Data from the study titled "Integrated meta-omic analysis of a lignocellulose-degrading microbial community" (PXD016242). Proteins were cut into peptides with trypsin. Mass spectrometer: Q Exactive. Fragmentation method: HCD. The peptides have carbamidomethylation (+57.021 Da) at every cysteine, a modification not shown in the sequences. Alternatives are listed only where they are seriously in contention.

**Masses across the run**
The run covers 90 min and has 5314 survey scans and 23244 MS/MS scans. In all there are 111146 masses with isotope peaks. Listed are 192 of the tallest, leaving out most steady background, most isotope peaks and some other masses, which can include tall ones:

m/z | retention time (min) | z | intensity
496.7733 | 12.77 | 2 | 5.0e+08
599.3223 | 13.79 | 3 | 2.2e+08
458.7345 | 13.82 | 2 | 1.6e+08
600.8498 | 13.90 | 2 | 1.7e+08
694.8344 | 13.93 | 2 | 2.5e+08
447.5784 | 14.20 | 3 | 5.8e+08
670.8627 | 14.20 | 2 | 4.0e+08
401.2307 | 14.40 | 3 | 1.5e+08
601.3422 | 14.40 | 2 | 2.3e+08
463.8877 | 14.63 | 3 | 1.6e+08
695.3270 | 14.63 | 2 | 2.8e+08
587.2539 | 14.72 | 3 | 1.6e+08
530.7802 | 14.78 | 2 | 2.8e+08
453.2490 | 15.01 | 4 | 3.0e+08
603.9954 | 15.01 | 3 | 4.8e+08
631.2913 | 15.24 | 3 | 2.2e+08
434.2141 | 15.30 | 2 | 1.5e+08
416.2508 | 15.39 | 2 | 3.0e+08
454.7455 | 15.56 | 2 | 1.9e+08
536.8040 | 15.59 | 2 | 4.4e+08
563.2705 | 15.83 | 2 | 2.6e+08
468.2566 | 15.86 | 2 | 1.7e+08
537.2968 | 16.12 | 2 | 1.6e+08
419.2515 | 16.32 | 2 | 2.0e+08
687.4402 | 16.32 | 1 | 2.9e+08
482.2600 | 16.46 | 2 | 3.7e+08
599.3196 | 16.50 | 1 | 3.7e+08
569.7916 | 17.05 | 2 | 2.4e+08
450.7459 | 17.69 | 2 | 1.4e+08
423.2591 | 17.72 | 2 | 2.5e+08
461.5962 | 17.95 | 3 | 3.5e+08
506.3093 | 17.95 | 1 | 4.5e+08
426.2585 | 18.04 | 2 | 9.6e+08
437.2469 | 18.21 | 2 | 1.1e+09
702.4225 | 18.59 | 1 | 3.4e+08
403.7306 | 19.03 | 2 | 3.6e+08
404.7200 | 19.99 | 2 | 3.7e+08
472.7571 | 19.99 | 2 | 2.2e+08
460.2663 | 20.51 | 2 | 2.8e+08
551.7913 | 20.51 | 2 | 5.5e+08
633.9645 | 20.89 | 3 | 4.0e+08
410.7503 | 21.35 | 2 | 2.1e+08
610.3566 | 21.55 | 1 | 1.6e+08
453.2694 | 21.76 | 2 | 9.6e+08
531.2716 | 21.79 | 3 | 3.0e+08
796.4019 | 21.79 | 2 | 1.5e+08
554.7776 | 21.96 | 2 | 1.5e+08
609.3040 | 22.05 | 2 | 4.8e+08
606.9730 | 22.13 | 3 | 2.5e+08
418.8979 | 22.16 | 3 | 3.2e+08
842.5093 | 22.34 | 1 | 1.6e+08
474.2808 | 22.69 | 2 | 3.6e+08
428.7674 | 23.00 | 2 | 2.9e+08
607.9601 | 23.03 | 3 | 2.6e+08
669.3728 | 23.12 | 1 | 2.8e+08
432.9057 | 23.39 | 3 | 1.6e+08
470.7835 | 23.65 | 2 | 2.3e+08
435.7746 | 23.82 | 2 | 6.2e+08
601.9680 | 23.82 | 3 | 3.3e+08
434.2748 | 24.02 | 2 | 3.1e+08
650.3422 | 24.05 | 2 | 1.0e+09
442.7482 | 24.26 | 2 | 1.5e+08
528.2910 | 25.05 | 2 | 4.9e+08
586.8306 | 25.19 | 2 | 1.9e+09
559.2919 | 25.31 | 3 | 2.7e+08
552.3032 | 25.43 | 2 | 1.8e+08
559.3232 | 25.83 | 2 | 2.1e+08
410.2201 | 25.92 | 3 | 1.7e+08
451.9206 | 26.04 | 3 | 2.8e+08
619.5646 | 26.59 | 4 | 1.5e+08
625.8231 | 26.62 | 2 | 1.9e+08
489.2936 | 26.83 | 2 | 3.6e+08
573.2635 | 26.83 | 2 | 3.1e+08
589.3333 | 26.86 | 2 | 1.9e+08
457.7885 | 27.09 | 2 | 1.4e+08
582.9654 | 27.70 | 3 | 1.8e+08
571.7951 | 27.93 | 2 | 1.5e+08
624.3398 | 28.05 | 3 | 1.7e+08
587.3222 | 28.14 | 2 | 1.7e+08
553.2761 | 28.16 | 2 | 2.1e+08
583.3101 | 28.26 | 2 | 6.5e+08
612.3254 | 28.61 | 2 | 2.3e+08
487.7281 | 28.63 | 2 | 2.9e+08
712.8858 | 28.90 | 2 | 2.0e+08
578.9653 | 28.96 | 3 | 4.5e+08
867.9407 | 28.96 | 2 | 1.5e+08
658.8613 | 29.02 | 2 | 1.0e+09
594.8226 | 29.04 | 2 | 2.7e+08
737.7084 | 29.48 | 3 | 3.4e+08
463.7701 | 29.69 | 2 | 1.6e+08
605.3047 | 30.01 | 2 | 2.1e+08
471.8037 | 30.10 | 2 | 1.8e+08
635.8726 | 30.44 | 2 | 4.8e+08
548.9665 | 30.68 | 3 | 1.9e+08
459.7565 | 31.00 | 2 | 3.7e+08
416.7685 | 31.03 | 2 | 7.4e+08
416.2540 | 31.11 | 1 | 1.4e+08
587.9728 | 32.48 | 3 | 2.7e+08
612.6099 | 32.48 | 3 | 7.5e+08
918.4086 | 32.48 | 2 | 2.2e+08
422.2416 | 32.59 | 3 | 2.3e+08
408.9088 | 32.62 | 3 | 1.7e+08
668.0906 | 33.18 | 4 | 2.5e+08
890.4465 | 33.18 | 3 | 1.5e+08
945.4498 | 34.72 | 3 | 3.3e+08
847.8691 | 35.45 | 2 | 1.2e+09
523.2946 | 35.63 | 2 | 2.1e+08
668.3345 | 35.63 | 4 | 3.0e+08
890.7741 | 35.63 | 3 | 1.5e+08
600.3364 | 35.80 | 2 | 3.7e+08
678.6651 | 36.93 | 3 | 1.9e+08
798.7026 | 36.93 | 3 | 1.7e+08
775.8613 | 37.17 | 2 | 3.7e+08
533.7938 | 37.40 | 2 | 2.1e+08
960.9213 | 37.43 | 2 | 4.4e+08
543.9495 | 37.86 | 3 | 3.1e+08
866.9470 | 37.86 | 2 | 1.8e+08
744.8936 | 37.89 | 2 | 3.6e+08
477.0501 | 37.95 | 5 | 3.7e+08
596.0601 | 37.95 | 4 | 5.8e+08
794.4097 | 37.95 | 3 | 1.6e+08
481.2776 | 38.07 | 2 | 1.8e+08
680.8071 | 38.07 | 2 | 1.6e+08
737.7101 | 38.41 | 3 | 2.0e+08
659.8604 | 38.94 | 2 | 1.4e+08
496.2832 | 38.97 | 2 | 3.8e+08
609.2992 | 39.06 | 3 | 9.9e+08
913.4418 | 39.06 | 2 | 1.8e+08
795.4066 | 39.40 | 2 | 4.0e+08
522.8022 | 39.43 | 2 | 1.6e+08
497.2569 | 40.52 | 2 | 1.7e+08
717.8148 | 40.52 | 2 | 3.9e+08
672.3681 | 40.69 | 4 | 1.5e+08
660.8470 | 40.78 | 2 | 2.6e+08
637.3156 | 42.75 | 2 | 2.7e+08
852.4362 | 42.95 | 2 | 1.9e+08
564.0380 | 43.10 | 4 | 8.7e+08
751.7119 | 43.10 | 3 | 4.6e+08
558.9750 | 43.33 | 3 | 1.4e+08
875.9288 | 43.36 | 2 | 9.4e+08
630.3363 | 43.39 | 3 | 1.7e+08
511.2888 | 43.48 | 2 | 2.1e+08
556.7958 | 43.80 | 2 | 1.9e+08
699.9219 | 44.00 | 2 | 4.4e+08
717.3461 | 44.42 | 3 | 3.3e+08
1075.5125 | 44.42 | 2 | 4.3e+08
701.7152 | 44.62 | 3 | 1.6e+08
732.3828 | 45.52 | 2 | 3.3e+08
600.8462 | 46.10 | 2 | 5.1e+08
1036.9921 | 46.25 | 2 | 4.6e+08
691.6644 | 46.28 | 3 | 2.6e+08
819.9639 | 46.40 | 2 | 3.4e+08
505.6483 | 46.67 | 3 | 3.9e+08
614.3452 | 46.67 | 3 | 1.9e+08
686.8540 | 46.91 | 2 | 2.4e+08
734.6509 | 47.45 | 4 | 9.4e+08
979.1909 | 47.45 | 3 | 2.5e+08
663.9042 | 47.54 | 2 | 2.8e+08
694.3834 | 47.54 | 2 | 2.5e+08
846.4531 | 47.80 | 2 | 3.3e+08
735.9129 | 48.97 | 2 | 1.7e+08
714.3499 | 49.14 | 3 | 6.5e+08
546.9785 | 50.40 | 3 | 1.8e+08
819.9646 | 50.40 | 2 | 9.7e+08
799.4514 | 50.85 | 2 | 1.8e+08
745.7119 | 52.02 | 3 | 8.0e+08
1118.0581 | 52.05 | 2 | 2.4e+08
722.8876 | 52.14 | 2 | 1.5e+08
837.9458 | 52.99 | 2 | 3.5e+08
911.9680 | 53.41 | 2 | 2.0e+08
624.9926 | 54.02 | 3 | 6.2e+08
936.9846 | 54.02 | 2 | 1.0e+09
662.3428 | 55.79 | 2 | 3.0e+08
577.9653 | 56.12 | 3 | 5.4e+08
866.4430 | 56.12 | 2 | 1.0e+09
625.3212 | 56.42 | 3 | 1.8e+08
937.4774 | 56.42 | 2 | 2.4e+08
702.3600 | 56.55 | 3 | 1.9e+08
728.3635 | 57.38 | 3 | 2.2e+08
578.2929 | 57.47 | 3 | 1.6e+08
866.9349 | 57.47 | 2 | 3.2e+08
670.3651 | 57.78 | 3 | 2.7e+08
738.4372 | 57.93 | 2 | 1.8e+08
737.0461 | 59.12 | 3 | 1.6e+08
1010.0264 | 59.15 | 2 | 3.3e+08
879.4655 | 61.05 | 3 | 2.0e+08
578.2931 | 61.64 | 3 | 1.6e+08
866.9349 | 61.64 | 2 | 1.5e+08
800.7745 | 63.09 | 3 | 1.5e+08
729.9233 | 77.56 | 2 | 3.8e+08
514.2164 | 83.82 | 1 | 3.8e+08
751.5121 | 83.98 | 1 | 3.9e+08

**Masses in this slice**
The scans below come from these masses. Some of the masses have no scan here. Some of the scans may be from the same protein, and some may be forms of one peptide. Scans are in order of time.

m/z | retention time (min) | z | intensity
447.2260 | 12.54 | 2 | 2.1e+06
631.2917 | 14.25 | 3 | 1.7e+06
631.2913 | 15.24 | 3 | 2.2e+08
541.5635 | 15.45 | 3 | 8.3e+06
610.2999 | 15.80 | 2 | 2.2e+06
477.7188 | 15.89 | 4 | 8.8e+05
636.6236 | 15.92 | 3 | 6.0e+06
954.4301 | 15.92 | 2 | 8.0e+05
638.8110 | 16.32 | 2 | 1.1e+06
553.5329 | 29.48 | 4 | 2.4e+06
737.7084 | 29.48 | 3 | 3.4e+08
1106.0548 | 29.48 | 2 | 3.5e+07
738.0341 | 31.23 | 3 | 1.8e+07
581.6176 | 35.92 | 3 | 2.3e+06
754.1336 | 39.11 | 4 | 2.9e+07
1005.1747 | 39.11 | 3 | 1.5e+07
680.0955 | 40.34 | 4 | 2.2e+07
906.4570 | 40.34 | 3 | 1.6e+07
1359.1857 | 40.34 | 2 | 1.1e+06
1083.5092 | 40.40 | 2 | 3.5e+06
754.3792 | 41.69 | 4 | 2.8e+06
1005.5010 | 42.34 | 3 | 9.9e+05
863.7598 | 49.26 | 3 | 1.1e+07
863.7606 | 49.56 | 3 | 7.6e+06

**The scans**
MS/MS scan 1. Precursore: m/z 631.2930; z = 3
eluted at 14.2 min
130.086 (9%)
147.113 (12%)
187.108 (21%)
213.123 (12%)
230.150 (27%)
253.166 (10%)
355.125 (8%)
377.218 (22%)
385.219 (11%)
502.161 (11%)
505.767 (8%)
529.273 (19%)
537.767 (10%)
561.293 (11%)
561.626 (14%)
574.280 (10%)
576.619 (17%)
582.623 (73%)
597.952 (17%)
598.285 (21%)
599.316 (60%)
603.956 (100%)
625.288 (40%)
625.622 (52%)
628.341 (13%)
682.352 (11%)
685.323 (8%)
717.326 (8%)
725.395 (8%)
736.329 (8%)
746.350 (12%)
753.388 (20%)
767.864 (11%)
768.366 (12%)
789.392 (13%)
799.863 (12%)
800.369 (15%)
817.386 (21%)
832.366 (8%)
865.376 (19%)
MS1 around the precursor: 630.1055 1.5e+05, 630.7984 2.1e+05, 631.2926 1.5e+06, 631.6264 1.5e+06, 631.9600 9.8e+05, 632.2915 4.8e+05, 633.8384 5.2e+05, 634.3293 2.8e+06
Fragment assignments: 599.316 b5, 625.622 parent-H2O^3+ iso1, 625.288 parent-H2O^3+, 230.150 y2-H2O, 817.386 b7, 753.388 b7-CH4SO, 789.392 a7, 746.350 b6, 147.113 y1, 385.219 b3, 682.352 b6-CH4SO, 253.166 b2-NH3, 537.767 b9^2+, 130.086 y1-NH3
Best candidate: IRDVDM[Oxidation]AKEM[Oxidation]MEYTK
Probability correct: 50%
Alternatives: IRDVDM[Oxidation]AKEMM[Oxidation]EYTK (35%)
Same sequence; the site is what is uncertain.

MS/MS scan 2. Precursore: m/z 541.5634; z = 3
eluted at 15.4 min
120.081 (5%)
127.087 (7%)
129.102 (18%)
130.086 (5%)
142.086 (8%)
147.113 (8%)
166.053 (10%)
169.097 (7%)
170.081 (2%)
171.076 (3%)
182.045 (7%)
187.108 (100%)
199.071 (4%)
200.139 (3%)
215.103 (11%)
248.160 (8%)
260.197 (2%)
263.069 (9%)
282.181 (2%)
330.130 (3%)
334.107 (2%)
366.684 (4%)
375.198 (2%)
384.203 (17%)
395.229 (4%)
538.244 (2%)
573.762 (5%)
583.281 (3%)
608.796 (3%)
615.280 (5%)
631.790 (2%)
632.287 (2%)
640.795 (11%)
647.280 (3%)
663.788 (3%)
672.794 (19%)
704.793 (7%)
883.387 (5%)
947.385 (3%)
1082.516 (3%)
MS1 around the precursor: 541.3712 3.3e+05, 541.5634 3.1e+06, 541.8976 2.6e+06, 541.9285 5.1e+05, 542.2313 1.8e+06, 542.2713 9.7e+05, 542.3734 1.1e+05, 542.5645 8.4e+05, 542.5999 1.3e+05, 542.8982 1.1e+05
Fragment assignments: 187.108 a2, 672.794 y11-CH4SO^2+, 129.102 y1-H2O, 215.103 b2, 263.069 int(DM[Oxidation]), 147.113 y1, 248.160 y2, 704.793 y11^2+, 130.086 y1-NH3, 573.762 y9^2+, 883.387 y7-CH4SO, 615.280 y10-CH4SO^2+, 330.130 b3, 947.385 y7, 1082.516 y9-CH4SO, 200.139 int(AK), 647.280 y10^2+, 538.244 y8^2+, 334.107 int(DM[Oxidation]A)
Best candidate: DVDM[Oxidation]AKEMM[Oxidation]EYTK
Probability correct: 55%
Alternatives: DVDM[Oxidation]AKEM[Oxidation]MEYTK (45%)
Same sequence; the site is what is uncertain.

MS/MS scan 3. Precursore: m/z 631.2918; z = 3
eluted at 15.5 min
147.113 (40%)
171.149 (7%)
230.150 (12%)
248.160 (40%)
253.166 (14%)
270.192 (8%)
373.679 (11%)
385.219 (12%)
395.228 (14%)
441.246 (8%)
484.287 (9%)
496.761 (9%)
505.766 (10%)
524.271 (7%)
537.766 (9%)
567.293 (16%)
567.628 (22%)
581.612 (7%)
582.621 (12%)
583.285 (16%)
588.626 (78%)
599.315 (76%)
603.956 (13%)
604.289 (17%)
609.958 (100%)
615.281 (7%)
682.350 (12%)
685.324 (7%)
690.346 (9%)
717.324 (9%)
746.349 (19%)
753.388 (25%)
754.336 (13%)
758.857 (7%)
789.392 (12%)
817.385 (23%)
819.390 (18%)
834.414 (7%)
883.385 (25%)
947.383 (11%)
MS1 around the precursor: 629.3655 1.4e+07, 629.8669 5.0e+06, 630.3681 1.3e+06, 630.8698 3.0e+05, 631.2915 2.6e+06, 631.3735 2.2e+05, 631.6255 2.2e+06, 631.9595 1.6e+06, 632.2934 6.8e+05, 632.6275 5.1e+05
Fragment assignments: 609.958 parent-CH4SO^3+, 599.315 b5, 147.113 y1, 248.160 y2, 883.385 y7-CH4SO, 753.388 b7-CH4SO, 817.385 b7, 746.349 b6, 253.166 b2-NH3, 385.219 b3, 230.150 y2-H2O, 682.350 b6-CH4SO, 789.392 a7, 373.679 b6^2+, 947.383 y7, 484.287 b4, 537.766 b9^2+, 270.192 b2
Best candidate: IRDVDM[Oxidation]AKEMM[Oxidation]EYTK
Probability correct: 50%
Alternatives: IRDVDM[Oxidation]AKEM[Oxidation]MEYTK (45%)
Same sequence; the site is what is uncertain.

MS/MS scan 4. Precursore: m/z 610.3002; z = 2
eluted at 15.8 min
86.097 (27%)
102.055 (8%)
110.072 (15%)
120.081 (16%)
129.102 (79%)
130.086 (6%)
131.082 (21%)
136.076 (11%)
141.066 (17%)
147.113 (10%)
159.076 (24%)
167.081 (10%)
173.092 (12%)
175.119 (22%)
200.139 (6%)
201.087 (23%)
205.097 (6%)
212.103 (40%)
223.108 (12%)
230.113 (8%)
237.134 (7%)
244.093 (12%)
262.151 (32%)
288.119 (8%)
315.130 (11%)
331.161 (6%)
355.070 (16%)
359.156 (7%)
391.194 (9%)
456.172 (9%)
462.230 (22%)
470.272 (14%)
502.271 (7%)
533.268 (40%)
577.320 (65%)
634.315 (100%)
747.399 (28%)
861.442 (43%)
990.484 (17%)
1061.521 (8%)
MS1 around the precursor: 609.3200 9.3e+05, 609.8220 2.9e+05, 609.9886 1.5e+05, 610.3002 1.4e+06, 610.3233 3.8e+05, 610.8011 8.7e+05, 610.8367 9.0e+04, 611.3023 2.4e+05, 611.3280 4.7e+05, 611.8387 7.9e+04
Fragment assignments: 634.315 y6, 861.442 y8, 533.268 y5, 212.103 b3-H2O, 262.151 y2, 747.399 y7, 86.097 imm(L/I), 159.076 b2, 201.087 int(AE), 175.119 y1, 462.230 y4, 131.082 a2, 990.484 y9, 141.066 b2-H2O, 173.092 int(TA), 244.093 int(EN), 315.130 int(AEN), 456.172 b5-NH3, 391.194 y3, 1061.521 y10, 288.119 int(SAE), 102.055 imm(E), 230.113 b3, 359.156 b4, 331.161 a4
Best candidate: ASAENLTAAESR
Probability correct: 99%

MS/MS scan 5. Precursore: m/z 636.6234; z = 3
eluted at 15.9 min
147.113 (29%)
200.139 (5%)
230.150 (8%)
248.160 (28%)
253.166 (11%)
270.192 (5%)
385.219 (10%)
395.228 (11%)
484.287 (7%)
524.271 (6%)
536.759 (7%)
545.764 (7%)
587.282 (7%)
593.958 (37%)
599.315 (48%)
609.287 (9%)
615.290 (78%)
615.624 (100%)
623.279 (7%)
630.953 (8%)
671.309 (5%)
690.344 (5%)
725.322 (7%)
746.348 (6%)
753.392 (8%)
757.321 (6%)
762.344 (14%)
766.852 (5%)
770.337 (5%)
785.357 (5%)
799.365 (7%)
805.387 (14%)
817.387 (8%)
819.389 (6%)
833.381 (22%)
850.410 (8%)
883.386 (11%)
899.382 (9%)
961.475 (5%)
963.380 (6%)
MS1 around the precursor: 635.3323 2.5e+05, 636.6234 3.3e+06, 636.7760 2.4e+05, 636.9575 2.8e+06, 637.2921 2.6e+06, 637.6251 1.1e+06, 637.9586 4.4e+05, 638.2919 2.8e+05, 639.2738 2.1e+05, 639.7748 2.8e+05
Fragment assignments: 615.624 parent-CH4SO^3+ iso1, 615.290 parent-CH4SO^3+, 599.315 b5, 147.113 y1, 248.160 y2, 833.381 b7, 805.387 a7, 762.344 b6, 883.386 y7-CH4SO, 253.166 b2-NH3, 385.219 b3, 230.150 y2-H2O, 630.953 parent-NH3^3+, 545.764 b9^2+, 484.287 b4, 536.759 b9-H2O^2+, 270.192 b2, 961.475 b8, 671.309 y5
Best candidate: IRDVDM[Dioxidation]AKEM[Oxidation]MEYTK
Probability correct: 85%
Alternatives: IRDVDM[Dioxidation]AKEMM[Oxidation]EYTK (5%)
Same sequence; the site is what is uncertain.

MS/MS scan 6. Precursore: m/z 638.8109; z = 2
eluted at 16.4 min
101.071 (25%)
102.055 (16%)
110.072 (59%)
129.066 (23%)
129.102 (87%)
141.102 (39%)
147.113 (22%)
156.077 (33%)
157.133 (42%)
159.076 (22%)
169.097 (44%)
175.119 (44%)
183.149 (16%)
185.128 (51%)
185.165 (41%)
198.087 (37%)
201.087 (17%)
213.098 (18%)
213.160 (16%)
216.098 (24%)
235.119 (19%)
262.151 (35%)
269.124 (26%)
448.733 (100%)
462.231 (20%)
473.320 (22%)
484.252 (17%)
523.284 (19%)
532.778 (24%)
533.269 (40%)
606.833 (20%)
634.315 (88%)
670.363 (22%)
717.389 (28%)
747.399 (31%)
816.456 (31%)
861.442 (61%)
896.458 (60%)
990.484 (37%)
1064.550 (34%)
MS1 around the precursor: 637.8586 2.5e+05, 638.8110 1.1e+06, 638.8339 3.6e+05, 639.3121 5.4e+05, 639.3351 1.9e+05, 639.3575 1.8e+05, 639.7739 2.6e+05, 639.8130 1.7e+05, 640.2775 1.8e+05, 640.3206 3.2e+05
Against scan 4, the neutral mass is about 57.02 Da heavier. Shared peaks include that scan's y1, y2, y4, y5, y6, y7, y8 and y9. Moved by the same mass: that scan's b2 to 216.098 (b3 here).
Fragment assignments: 634.315 y6, 861.442 y8, 175.119 y1, 533.269 y5, 198.087 b3-H2O, 990.484 y9, 262.151 y2, 747.399 y7, 269.124 b4-H2O, 101.071 a2, 216.098 b3, 129.066 b2, 462.231 y4, 102.055 imm(E)
Best candidate: GASAENLTAAESR
Probability correct: 99%

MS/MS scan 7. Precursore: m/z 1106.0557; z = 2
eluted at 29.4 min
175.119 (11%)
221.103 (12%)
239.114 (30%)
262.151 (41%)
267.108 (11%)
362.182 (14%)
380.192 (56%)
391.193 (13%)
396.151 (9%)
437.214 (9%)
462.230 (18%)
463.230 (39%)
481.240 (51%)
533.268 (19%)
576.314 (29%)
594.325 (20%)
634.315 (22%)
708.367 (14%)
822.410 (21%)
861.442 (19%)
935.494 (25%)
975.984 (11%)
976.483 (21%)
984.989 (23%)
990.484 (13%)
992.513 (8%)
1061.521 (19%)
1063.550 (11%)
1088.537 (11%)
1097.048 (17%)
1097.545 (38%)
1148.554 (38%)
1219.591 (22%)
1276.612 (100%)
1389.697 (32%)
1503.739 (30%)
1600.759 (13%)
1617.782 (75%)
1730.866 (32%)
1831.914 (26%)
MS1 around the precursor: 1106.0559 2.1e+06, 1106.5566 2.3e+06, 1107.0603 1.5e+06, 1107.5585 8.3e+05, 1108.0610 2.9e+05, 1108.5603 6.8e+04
Against scan 6, this peptide measures about 934.49 Da heavier. Recurring here: that scan's y1, y2, y4, y5, y6, y8 and y9. Shifted by that mass: scan 6's b2 to 1063.550 (b10 here).
Fragment assignments: 1276.612 y13, 1617.782 y16, 380.192 b3, 481.240 b4, 262.151 y2, 463.230 b4-H2O, 1097.545 parent-NH3^2+, 1148.554 y11, 1730.866 y17, 1389.697 y14, 1503.739 y15, 239.114 int(HT), 576.314 b5-H2O, 1831.914 y18, 935.494 b8, 984.989 y19^2+, 1219.591 y12, 634.315 y6, 822.410 b7, 976.483 y19-NH3^2+, 594.325 b5, 861.442 y8, 533.268 y5, 1061.521 y10, 462.230 y4, 1097.048 parent-H2O^2+, 362.182 b3-H2O, 708.367 b6, 1600.759 y16-NH3, 990.484 y9, 391.193 y3, 221.103 int(HT-H2O), 267.108 int(EH), 175.119 y1, 1063.550 b10, 975.984 y19-H2O^2+, 992.513 b9
Best candidate: LEHTINNLGASAENLTAAESR
Probability correct: 99%

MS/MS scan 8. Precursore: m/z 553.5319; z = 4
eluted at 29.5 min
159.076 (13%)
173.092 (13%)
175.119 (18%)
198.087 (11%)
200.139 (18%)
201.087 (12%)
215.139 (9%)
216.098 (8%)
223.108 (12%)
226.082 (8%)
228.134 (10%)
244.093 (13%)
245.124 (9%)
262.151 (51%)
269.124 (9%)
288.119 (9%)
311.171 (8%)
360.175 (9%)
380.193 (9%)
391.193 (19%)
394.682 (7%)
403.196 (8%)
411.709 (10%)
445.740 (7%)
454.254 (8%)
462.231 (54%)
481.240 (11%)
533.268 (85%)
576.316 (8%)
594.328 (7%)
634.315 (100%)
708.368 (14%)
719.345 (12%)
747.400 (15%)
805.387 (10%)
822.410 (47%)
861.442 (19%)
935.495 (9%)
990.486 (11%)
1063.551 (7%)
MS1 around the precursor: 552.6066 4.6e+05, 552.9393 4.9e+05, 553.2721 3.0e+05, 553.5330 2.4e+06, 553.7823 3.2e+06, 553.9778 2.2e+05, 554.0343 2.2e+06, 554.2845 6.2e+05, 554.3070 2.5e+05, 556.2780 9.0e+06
The same neutral mass as scan 7, at another charge and at about the same time. The peaks in common include scan 7's y1, y2, y3, y4, y5, y6, y8 and y9.
Fragment assignments: 634.315 y6, 533.268 y5, 462.231 y4, 262.151 y2, 822.410 b7, 391.193 y3, 861.442 y8, 200.139 int(IN-CO), 175.119 y1, 747.400 y7, 708.368 b6, 244.093 int(EN), 159.076 int(AS), 173.092 int(TA), 201.087 int(AE), 223.108 y4-NH3^2+, 198.087 int(GAS-H2O), 990.486 y9, 481.240 b4, 805.387 b7-NH3, 411.709 b7^2+, 228.134 int(IN), 935.495 b8, 380.193 b3, 245.124 y2-NH3, 215.139 a2, 288.119 int(SAE), 216.098 int(GAS), 226.082 int(EN-H2O), 403.196 b7-NH3^2+, 576.316 b5-H2O, 594.328 b5, 1063.551 b10
Best candidate: LEHTINNLGASAENLTAAESR
Probability correct: 99%

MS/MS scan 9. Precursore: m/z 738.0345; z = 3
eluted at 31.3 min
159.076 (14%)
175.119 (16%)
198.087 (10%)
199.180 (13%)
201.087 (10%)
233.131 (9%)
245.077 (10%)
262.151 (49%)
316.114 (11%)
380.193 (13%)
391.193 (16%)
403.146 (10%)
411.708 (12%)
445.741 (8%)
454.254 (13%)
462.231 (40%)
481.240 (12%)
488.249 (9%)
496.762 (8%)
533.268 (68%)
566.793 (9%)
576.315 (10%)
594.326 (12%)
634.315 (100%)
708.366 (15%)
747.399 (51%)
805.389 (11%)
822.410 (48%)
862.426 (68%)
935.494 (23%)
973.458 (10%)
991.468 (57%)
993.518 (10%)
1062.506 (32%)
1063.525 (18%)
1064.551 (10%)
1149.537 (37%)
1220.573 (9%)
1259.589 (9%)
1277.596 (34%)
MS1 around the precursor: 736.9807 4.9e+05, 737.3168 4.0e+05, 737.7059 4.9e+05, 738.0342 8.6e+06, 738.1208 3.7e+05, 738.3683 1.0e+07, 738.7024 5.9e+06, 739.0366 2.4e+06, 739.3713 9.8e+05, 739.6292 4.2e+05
Relative to scan 8, this peptide measures about 0.98 Da heavier. Shared peaks include that scan's b8, y1, y2, y3, y4, y5, y6 and y7. Shifted by that mass: that scan's y8 to 862.426, y9 to 991.468.
Fragment assignments: 634.315 y6, 533.268 y5, 862.426 y8, 991.468 y9, 747.399 y7, 262.151 y2, 822.410 b7, 462.231 y4, 1149.537 y11, 1277.596 y13, 1062.506 y10, 935.494 b8, 391.193 y3, 175.119 y1, 708.366 b6, 159.076 int(AS), 380.193 b3, 594.326 b5, 411.708 b7^2+, 481.240 b4, 805.389 b7-NH3, 316.114 int(AEN[Deamidated]), 973.458 y9-H2O, 245.077 int(EN[Deamidated]), 201.087 int(AE), 403.146 int(SAEN[Deamidated]), 576.315 b5-H2O, 1220.573 y12, 566.793 b11-H2O^2+, 488.249 b9-NH3^2+, 1259.589 y13-H2O, 496.762 b9^2+
Best candidate: LEHTINNLGASAEN[Deamidated]LTAAESR
Probability correct: 99%

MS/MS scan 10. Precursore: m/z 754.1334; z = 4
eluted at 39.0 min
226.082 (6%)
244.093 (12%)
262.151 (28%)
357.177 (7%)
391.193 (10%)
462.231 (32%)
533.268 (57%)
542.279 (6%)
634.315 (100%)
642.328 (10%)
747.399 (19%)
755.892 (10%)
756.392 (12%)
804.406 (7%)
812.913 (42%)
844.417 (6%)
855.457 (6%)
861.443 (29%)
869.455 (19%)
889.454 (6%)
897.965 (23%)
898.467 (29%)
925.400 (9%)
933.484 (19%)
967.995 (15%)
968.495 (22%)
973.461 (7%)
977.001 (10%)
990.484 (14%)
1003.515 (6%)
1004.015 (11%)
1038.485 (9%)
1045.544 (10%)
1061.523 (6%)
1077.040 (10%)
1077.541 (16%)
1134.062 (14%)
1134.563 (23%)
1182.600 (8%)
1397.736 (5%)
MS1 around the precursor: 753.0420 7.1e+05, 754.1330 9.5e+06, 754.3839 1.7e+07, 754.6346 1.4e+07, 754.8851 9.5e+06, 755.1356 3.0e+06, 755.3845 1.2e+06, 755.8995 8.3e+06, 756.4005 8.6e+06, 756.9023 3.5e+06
Against scan 8, this peptide measures about 802.41 Da heavier. Shared peaks include that scan's y2, y3, y4, y6, y7, y8 and y9. Moved by the same mass, divided by the ion's charge: scan 8's b3 to 1182.600 (b10 here), b7^2+ to 812.913 (b14^2+ here).
Fragment assignments: 634.315 y6, 533.268 b5, 812.913 b14^2+, 462.231 y4, 861.443 y8, 898.467 b16^2+ iso1, 262.151 y2, 897.965 b16^2+, 1134.563 b21^2+ iso1, 968.495 b18-NH3^2+, 933.484 b17^2+, 869.455 b15^2+, 747.399 y7, 1077.541 b20^2+ iso1, 967.995 b18-H2O^2+, 990.484 y9, 1134.062 b21^2+, 756.392 b13^2+ iso1, 1004.015 b19-NH3^2+, 1045.544 b9, 642.328 b11^2+, 755.892 b13^2+, 391.193 y3, 1077.040 b20^2+, 977.001 b18^2+, 1182.600 b10, 804.406 b14-NH3^2+, 973.461 y9-NH3, 1061.523 y10, 542.279 b14^3+, 844.417 y8-NH3, 889.454 b16-NH3^2+, 1003.515 b19-H2O^2+
Best candidate: LGAYQNRLEHTINNLGASAENLTAAESR
Probability correct: 99%
Likely also present: DAGLLLSEEYGNAR, 2+, precursor 754.37. Ions: 244.093 b3, 357.177 b4, 925.400 y8, 1038.485 y9

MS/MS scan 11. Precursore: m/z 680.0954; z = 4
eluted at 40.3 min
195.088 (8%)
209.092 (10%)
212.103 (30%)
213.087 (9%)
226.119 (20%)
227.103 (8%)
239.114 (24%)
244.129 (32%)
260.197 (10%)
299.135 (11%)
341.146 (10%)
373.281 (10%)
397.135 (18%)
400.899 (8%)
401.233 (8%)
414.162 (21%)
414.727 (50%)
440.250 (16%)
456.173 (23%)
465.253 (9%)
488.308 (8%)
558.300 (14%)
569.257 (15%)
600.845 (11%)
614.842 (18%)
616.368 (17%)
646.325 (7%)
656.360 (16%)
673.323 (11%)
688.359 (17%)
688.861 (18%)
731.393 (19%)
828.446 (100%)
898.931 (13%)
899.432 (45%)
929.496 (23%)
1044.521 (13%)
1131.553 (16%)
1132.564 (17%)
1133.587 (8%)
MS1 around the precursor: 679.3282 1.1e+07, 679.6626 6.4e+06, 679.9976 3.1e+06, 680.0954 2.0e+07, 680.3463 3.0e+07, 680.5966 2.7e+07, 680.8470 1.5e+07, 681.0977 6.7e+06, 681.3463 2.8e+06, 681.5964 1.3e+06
Fragment assignments: 828.446 y7, 414.727 y7^2+, 244.129 b2, 212.103 int(PN), 456.173 int(PDQD), 414.162 int(PNSD), 226.119 b2-H2O, 731.393 y6, 688.861 b11^2+ iso1, 614.842 b10^2+, 688.359 b11^2+, 616.368 y5, 1132.564 y10 iso1, 440.250 b4, 1131.553 y10, 569.257 int(PDQDL), 558.300 b9^2+, 1044.521 y9, 299.135 int(PNS), 260.197 y2, 373.281 y3, 341.146 int(PDQ), 213.087 int(DP), 227.103 b2-NH3, 488.308 y4
Best candidate: KDPVKLTM[Oxidation]WIM[Oxidation]PNSDTPDQDLLK
Probability correct: 99%

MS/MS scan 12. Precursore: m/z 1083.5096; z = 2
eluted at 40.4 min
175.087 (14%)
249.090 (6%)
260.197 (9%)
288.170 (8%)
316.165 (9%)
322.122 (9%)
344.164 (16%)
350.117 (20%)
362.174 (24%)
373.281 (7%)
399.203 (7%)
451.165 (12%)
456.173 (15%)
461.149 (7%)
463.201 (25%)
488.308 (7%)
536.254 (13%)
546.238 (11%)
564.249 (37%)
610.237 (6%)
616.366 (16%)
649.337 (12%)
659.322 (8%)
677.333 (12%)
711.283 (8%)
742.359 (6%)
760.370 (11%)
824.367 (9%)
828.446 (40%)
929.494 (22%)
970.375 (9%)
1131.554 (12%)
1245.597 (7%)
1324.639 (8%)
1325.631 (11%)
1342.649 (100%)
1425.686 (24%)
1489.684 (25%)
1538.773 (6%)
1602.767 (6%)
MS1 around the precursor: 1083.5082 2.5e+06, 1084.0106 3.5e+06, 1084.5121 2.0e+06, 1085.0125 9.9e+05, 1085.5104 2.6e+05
Against scan 11, this peptide measures about 551.35 Da lighter. Shared peaks include that scan's y2, y3, y4, y5, y7 and y10.
Fragment assignments: 1342.649 y12, 828.446 y7, 564.249 b4, 1489.684 y13, 463.201 int(MW[Dioxidation]I), 1425.686 y13-CH4SO, 929.494 y8, 350.117 int(MW[Dioxidation]), 616.366 y5, 456.173 int(PDQD), 536.254 a4, 451.165 int(TMW[Dioxidation]), 677.333 b5, 649.337 a5, 1131.554 y10, 546.238 b4-H2O, 760.370 b6-CH4SO, 1325.631 y12-NH3, 322.122 int(MW[Dioxidation]-CO), 824.367 b6, 260.197 y2, 1324.639 y12-H2O, 659.322 b5-H2O, 373.281 y3, 488.308 y4, 1245.597 y11, 610.237 int(MW[Dioxidation]IM[Oxidation]), 1602.767 y14, 1538.773 y14-CH4SO
Best candidate: LTMW[Dioxidation]IM[Oxidation]PNSDTPDQDLLK
Probability correct: 55%
Alternatives: LTM[Dioxidation]WIM[Oxidation]PNSDTPDQDLLK (30%)
Same sequence; the site is what is uncertain.

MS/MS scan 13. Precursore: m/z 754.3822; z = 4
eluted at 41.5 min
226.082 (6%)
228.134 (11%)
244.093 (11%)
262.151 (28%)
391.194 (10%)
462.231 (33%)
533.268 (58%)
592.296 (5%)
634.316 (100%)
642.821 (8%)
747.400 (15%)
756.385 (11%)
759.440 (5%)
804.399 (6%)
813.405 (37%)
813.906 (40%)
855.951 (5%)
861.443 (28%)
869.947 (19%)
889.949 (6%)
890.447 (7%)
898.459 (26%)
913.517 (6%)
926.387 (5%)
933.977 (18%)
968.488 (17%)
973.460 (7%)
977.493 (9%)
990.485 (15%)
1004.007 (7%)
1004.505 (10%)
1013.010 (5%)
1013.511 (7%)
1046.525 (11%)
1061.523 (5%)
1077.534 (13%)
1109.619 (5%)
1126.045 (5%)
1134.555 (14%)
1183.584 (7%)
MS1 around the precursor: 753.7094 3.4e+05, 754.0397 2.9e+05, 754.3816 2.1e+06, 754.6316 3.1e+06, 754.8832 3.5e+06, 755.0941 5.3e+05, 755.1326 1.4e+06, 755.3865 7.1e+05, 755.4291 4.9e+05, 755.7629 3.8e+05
Fragment assignments: 634.316 y6, 533.268 y5, 813.906 b14^2+ iso1, 813.405 b14^2+, 462.231 y4, 262.151 y2, 861.443 y8, 898.459 b16^2+, 869.947 b15^2+, 933.977 b17^2+, 968.488 b18-H2O^2+, 747.400 y7, 990.485 y9, 1134.555 b21^2+, 1077.534 b20^2+, 244.093 int(Q[Deamidated]N), 1046.525 b9, 756.385 b13^2+, 228.134 int(IN), 1004.505 b19-NH3^2+, 391.194 y3, 977.493 b18^2+, 642.821 b11^2+, 890.447 b16-NH3^2+ iso1, 1004.007 b19-H2O^2+, 973.460 y9-NH3, 1013.511 b19^2+ iso1, 1183.584 b10, 804.399 b7, 889.949 b16-NH3^2+, 592.296 b10^2+, 1061.523 y10, 1013.010 b19^2+, 1126.045 b21-NH3^2+
Best candidate: LGAYQ[Deamidated]NRLEHTINNLGASAENLTAAESR
Probability correct: 45%
Alternatives: LGAYQN[Deamidated]RLEHTINNLGASAENLTAAESR (45%)
Same sequence; the site is what is uncertain.

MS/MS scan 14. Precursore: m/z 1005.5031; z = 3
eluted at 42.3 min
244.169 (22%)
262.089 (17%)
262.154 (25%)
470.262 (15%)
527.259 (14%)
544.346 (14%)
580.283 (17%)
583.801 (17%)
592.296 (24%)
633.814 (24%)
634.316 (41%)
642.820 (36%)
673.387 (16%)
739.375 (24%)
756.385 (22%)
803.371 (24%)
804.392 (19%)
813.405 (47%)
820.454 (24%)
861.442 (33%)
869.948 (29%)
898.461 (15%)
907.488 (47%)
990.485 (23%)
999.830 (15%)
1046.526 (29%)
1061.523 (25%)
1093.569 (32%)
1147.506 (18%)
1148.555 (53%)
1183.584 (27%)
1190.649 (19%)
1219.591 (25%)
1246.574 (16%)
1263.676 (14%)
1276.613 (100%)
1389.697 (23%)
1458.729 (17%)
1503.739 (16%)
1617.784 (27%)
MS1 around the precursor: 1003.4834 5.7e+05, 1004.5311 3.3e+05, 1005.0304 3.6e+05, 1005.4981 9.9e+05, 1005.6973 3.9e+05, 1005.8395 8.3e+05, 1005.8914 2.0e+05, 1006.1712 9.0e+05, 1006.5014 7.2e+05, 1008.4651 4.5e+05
Against scan 10, this peptide measures about 0.98 Da heavier. Shared peaks include that scan's y2, y6, y8, y9 and y10. Moved by the same mass, divided by the ion's charge: that scan's b9 to 1046.526, b10 to 1183.584, b11^2+ to 642.820, b13^2+ to 756.385, b14^2+ to 813.405.
Fragment assignments: 1276.613 y13, 1148.555 y11, 813.405 b14^2+, 634.316 y6, 642.820 b11^2+, 861.442 y8, 1046.526 b9, 869.948 b15^2+, 1183.584 b10, 1617.784 y16, 1219.591 y12, 262.154 y2, 1061.523 y10, 633.814 b11-H2O^2+, 592.296 b10^2+, 990.485 y9, 1389.697 y14, 756.385 b13^2+, 1503.739 y15, 898.461 b16^2+, 999.830 parent-NH3^3+
Best candidate: LGAYQ[Deamidated]NRLEHTINNLGASAENLTAAESR
Probability correct: 50%
Alternatives: LGAYQN[Deamidated]RLEHTINNLGASAENLTAAESR (40%)
Same sequence; the site is what is uncertain.

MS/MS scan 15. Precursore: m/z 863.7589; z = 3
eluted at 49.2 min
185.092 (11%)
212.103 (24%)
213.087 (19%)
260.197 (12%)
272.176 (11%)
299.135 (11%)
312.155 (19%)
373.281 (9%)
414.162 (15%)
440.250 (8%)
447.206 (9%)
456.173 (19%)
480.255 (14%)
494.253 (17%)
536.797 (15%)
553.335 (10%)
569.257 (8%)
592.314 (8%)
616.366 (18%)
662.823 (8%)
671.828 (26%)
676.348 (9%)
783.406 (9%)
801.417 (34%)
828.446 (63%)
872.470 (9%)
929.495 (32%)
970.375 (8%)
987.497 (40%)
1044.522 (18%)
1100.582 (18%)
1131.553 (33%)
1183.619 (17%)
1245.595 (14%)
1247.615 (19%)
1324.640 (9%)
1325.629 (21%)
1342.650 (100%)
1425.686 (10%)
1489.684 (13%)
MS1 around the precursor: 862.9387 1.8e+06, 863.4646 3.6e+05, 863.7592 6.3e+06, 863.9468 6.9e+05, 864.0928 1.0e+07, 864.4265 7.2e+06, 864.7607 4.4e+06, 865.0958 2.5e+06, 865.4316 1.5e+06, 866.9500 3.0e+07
Relative to scan 11, this peptide measures about 128.10 Da lighter. Recurring here: that scan's y2, y3, y5, y7, y9 and y10. Moved by the same mass, divided by the ion's charge: that scan's b4 to 312.155 (b3 here), b9^2+ to 494.253 (b8^2+ here).
Fragment assignments: 1342.650 y12, 828.446 y7, 987.497 b8, 801.417 b7, 1131.553 y10, 929.495 y8, 671.828 y12^2+, 212.103 int(PN), 1325.629 y12-NH3, 1247.615 b10, 213.087 b2, 312.155 b3, 456.173 int(PDQD), 616.366 y5, 1100.582 b9, 1044.522 y9, 494.253 b8^2+, 1183.619 b10-CH4SO, 414.162 int(PNSD), 1245.595 y11, 1489.684 y13, 260.197 y2, 185.092 a2, 299.135 int(PNS), 553.335 b5, 1425.686 y13-CH4SO, 783.406 b7-H2O, 1324.640 y12-H2O, 447.206 int(M[Oxidation]WI), 373.281 y3, 569.257 int(PDQDL), 662.823 y12-H2O^2+, 440.250 b4
Best candidate: DPVKLTM[Oxidation]WIM[Oxidation]PNSDTPDQDLLK
Probability correct: 99%

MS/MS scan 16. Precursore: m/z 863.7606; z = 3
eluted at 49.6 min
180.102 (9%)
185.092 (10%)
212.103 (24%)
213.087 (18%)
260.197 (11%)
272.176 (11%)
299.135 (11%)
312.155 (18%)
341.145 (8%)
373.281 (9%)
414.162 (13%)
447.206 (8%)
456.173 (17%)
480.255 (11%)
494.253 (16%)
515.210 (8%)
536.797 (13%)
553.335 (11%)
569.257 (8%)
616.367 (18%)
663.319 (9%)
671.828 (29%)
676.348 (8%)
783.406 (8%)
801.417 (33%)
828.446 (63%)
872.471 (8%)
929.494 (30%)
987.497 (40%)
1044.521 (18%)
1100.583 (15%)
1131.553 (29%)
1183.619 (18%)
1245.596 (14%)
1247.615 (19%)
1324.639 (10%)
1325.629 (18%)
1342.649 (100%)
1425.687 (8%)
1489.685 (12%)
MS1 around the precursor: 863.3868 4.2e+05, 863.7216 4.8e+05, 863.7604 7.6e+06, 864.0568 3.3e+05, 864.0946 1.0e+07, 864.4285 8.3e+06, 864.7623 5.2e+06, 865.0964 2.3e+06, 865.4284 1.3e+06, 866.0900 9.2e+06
Same precursor as scan 15 and at about the same time. Shared peaks include scan 15's y7, y8, y9, y10, y11, y12, y12^2+ and y13.
Fragment assignments: 1342.649 y12, 828.446 y7, 987.497 b8, 801.417 b7, 929.494 y8, 1131.553 y10, 671.828 y12^2+, 212.103 int(PN), 1247.615 b10, 1044.521 y9, 1325.629 y12-NH3, 616.367 y5, 213.087 b2, 312.155 b3, 1183.619 b10-CH4SO, 456.173 int(PDQD), 494.253 b8^2+, 1100.583 b9, 1245.596 y11, 414.162 int(PNSD), 1489.685 y13, 299.135 int(PNS), 260.197 y2, 553.335 b5, 185.092 a2, 1324.639 y12-H2O, 663.319 y12-NH3^2+, 373.281 y3, 1425.687 y13-CH4SO, 569.257 int(PDQDL), 515.210 int(PNSDT), 447.206 int(M[Oxidation]WI), 783.406 b7-H2O, 341.145 int(PDQ)
Best candidate: DPVKLTM[Oxidation]WIM[Oxidation]PNSDTPDQDLLK
Probability correct: 99%

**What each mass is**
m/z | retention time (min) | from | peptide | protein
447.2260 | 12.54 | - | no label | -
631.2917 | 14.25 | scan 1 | IRDVDM[Oxidation]AKEM[Oxidation]MEYTK (site uncertain) | fla
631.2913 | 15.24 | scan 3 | IRDVDM[Oxidation]AKEMM[Oxidation]EYTK (site uncertain) | fla
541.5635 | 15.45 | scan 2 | DVDM[Oxidation]AKEMM[Oxidation]EYTK (site uncertain) | fla
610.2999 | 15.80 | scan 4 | ASAENLTAAESR | fla
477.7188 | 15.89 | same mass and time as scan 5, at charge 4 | IRDVDM[Dioxidation]AKEM[Oxidation]MEYTK (site uncertain) | fla
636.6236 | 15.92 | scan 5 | IRDVDM[Dioxidation]AKEM[Oxidation]MEYTK (site uncertain) | fla
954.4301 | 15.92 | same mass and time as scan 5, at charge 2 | IRDVDM[Dioxidation]AKEM[Oxidation]MEYTK (site uncertain) | fla
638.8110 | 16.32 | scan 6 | GASAENLTAAESR | fla
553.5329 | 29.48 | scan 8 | LEHTINNLGASAENLTAAESR | fla
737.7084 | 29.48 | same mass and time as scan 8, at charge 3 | LEHTINNLGASAENLTAAESR | fla
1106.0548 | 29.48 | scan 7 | LEHTINNLGASAENLTAAESR | fla
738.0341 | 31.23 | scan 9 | LEHTINNLGASAEN[Deamidated]LTAAESR | fla
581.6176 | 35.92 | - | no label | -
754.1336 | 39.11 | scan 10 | LGAYQNRLEHTINNLGASAENLTAAESR | fla
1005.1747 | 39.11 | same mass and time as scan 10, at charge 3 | LGAYQNRLEHTINNLGASAENLTAAESR | fla
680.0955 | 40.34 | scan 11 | KDPVKLTM[Oxidation]WIM[Oxidation]PNSDTPDQDLLK | Extracellular solute-binding protein family 1 (A3DE73)
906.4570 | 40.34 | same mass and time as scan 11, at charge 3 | KDPVKLTM[Oxidation]WIM[Oxidation]PNSDTPDQDLLK | Extracellular solute-binding protein family 1 (A3DE73)
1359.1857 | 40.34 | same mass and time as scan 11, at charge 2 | KDPVKLTM[Oxidation]WIM[Oxidation]PNSDTPDQDLLK | Extracellular solute-binding protein family 1 (A3DE73)
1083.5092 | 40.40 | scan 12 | LTMW[Dioxidation]IM[Oxidation]PNSDTPDQDLLK (site uncertain) | Extracellular solute-binding protein family 1 (A3DE73)
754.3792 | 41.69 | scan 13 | LGAYQ[Deamidated]NRLEHTINNLGASAENLTAAESR (site uncertain) | fla
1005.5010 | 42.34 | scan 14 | LGAYQ[Deamidated]NRLEHTINNLGASAENLTAAESR (site uncertain) | fla
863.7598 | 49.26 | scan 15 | DPVKLTM[Oxidation]WIM[Oxidation]PNSDTPDQDLLK | Extracellular solute-binding protein family 1 (A3DE73)
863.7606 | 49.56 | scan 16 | DPVKLTM[Oxidation]WIM[Oxidation]PNSDTPDQDLLK | Extracellular solute-binding protein family 1 (A3DE73)

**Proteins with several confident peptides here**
- Scans 1, 2, 3, 4, 5, 6, 7, 8, 9, 10, 13 and 14: 6 peptides of Flagellin (fla, L7VMT1, Thermoclostridium stercorarium). These scans cover residues 345-387 of its 414 residues.
- Scans 11, 12, 15 and 16: 3 peptides of Extracellular solute-binding protein family 1 (Cthe_1020, A3DE73, Acetivibrio thermocellus). These scans cover residues 47-69 of its 459 residues.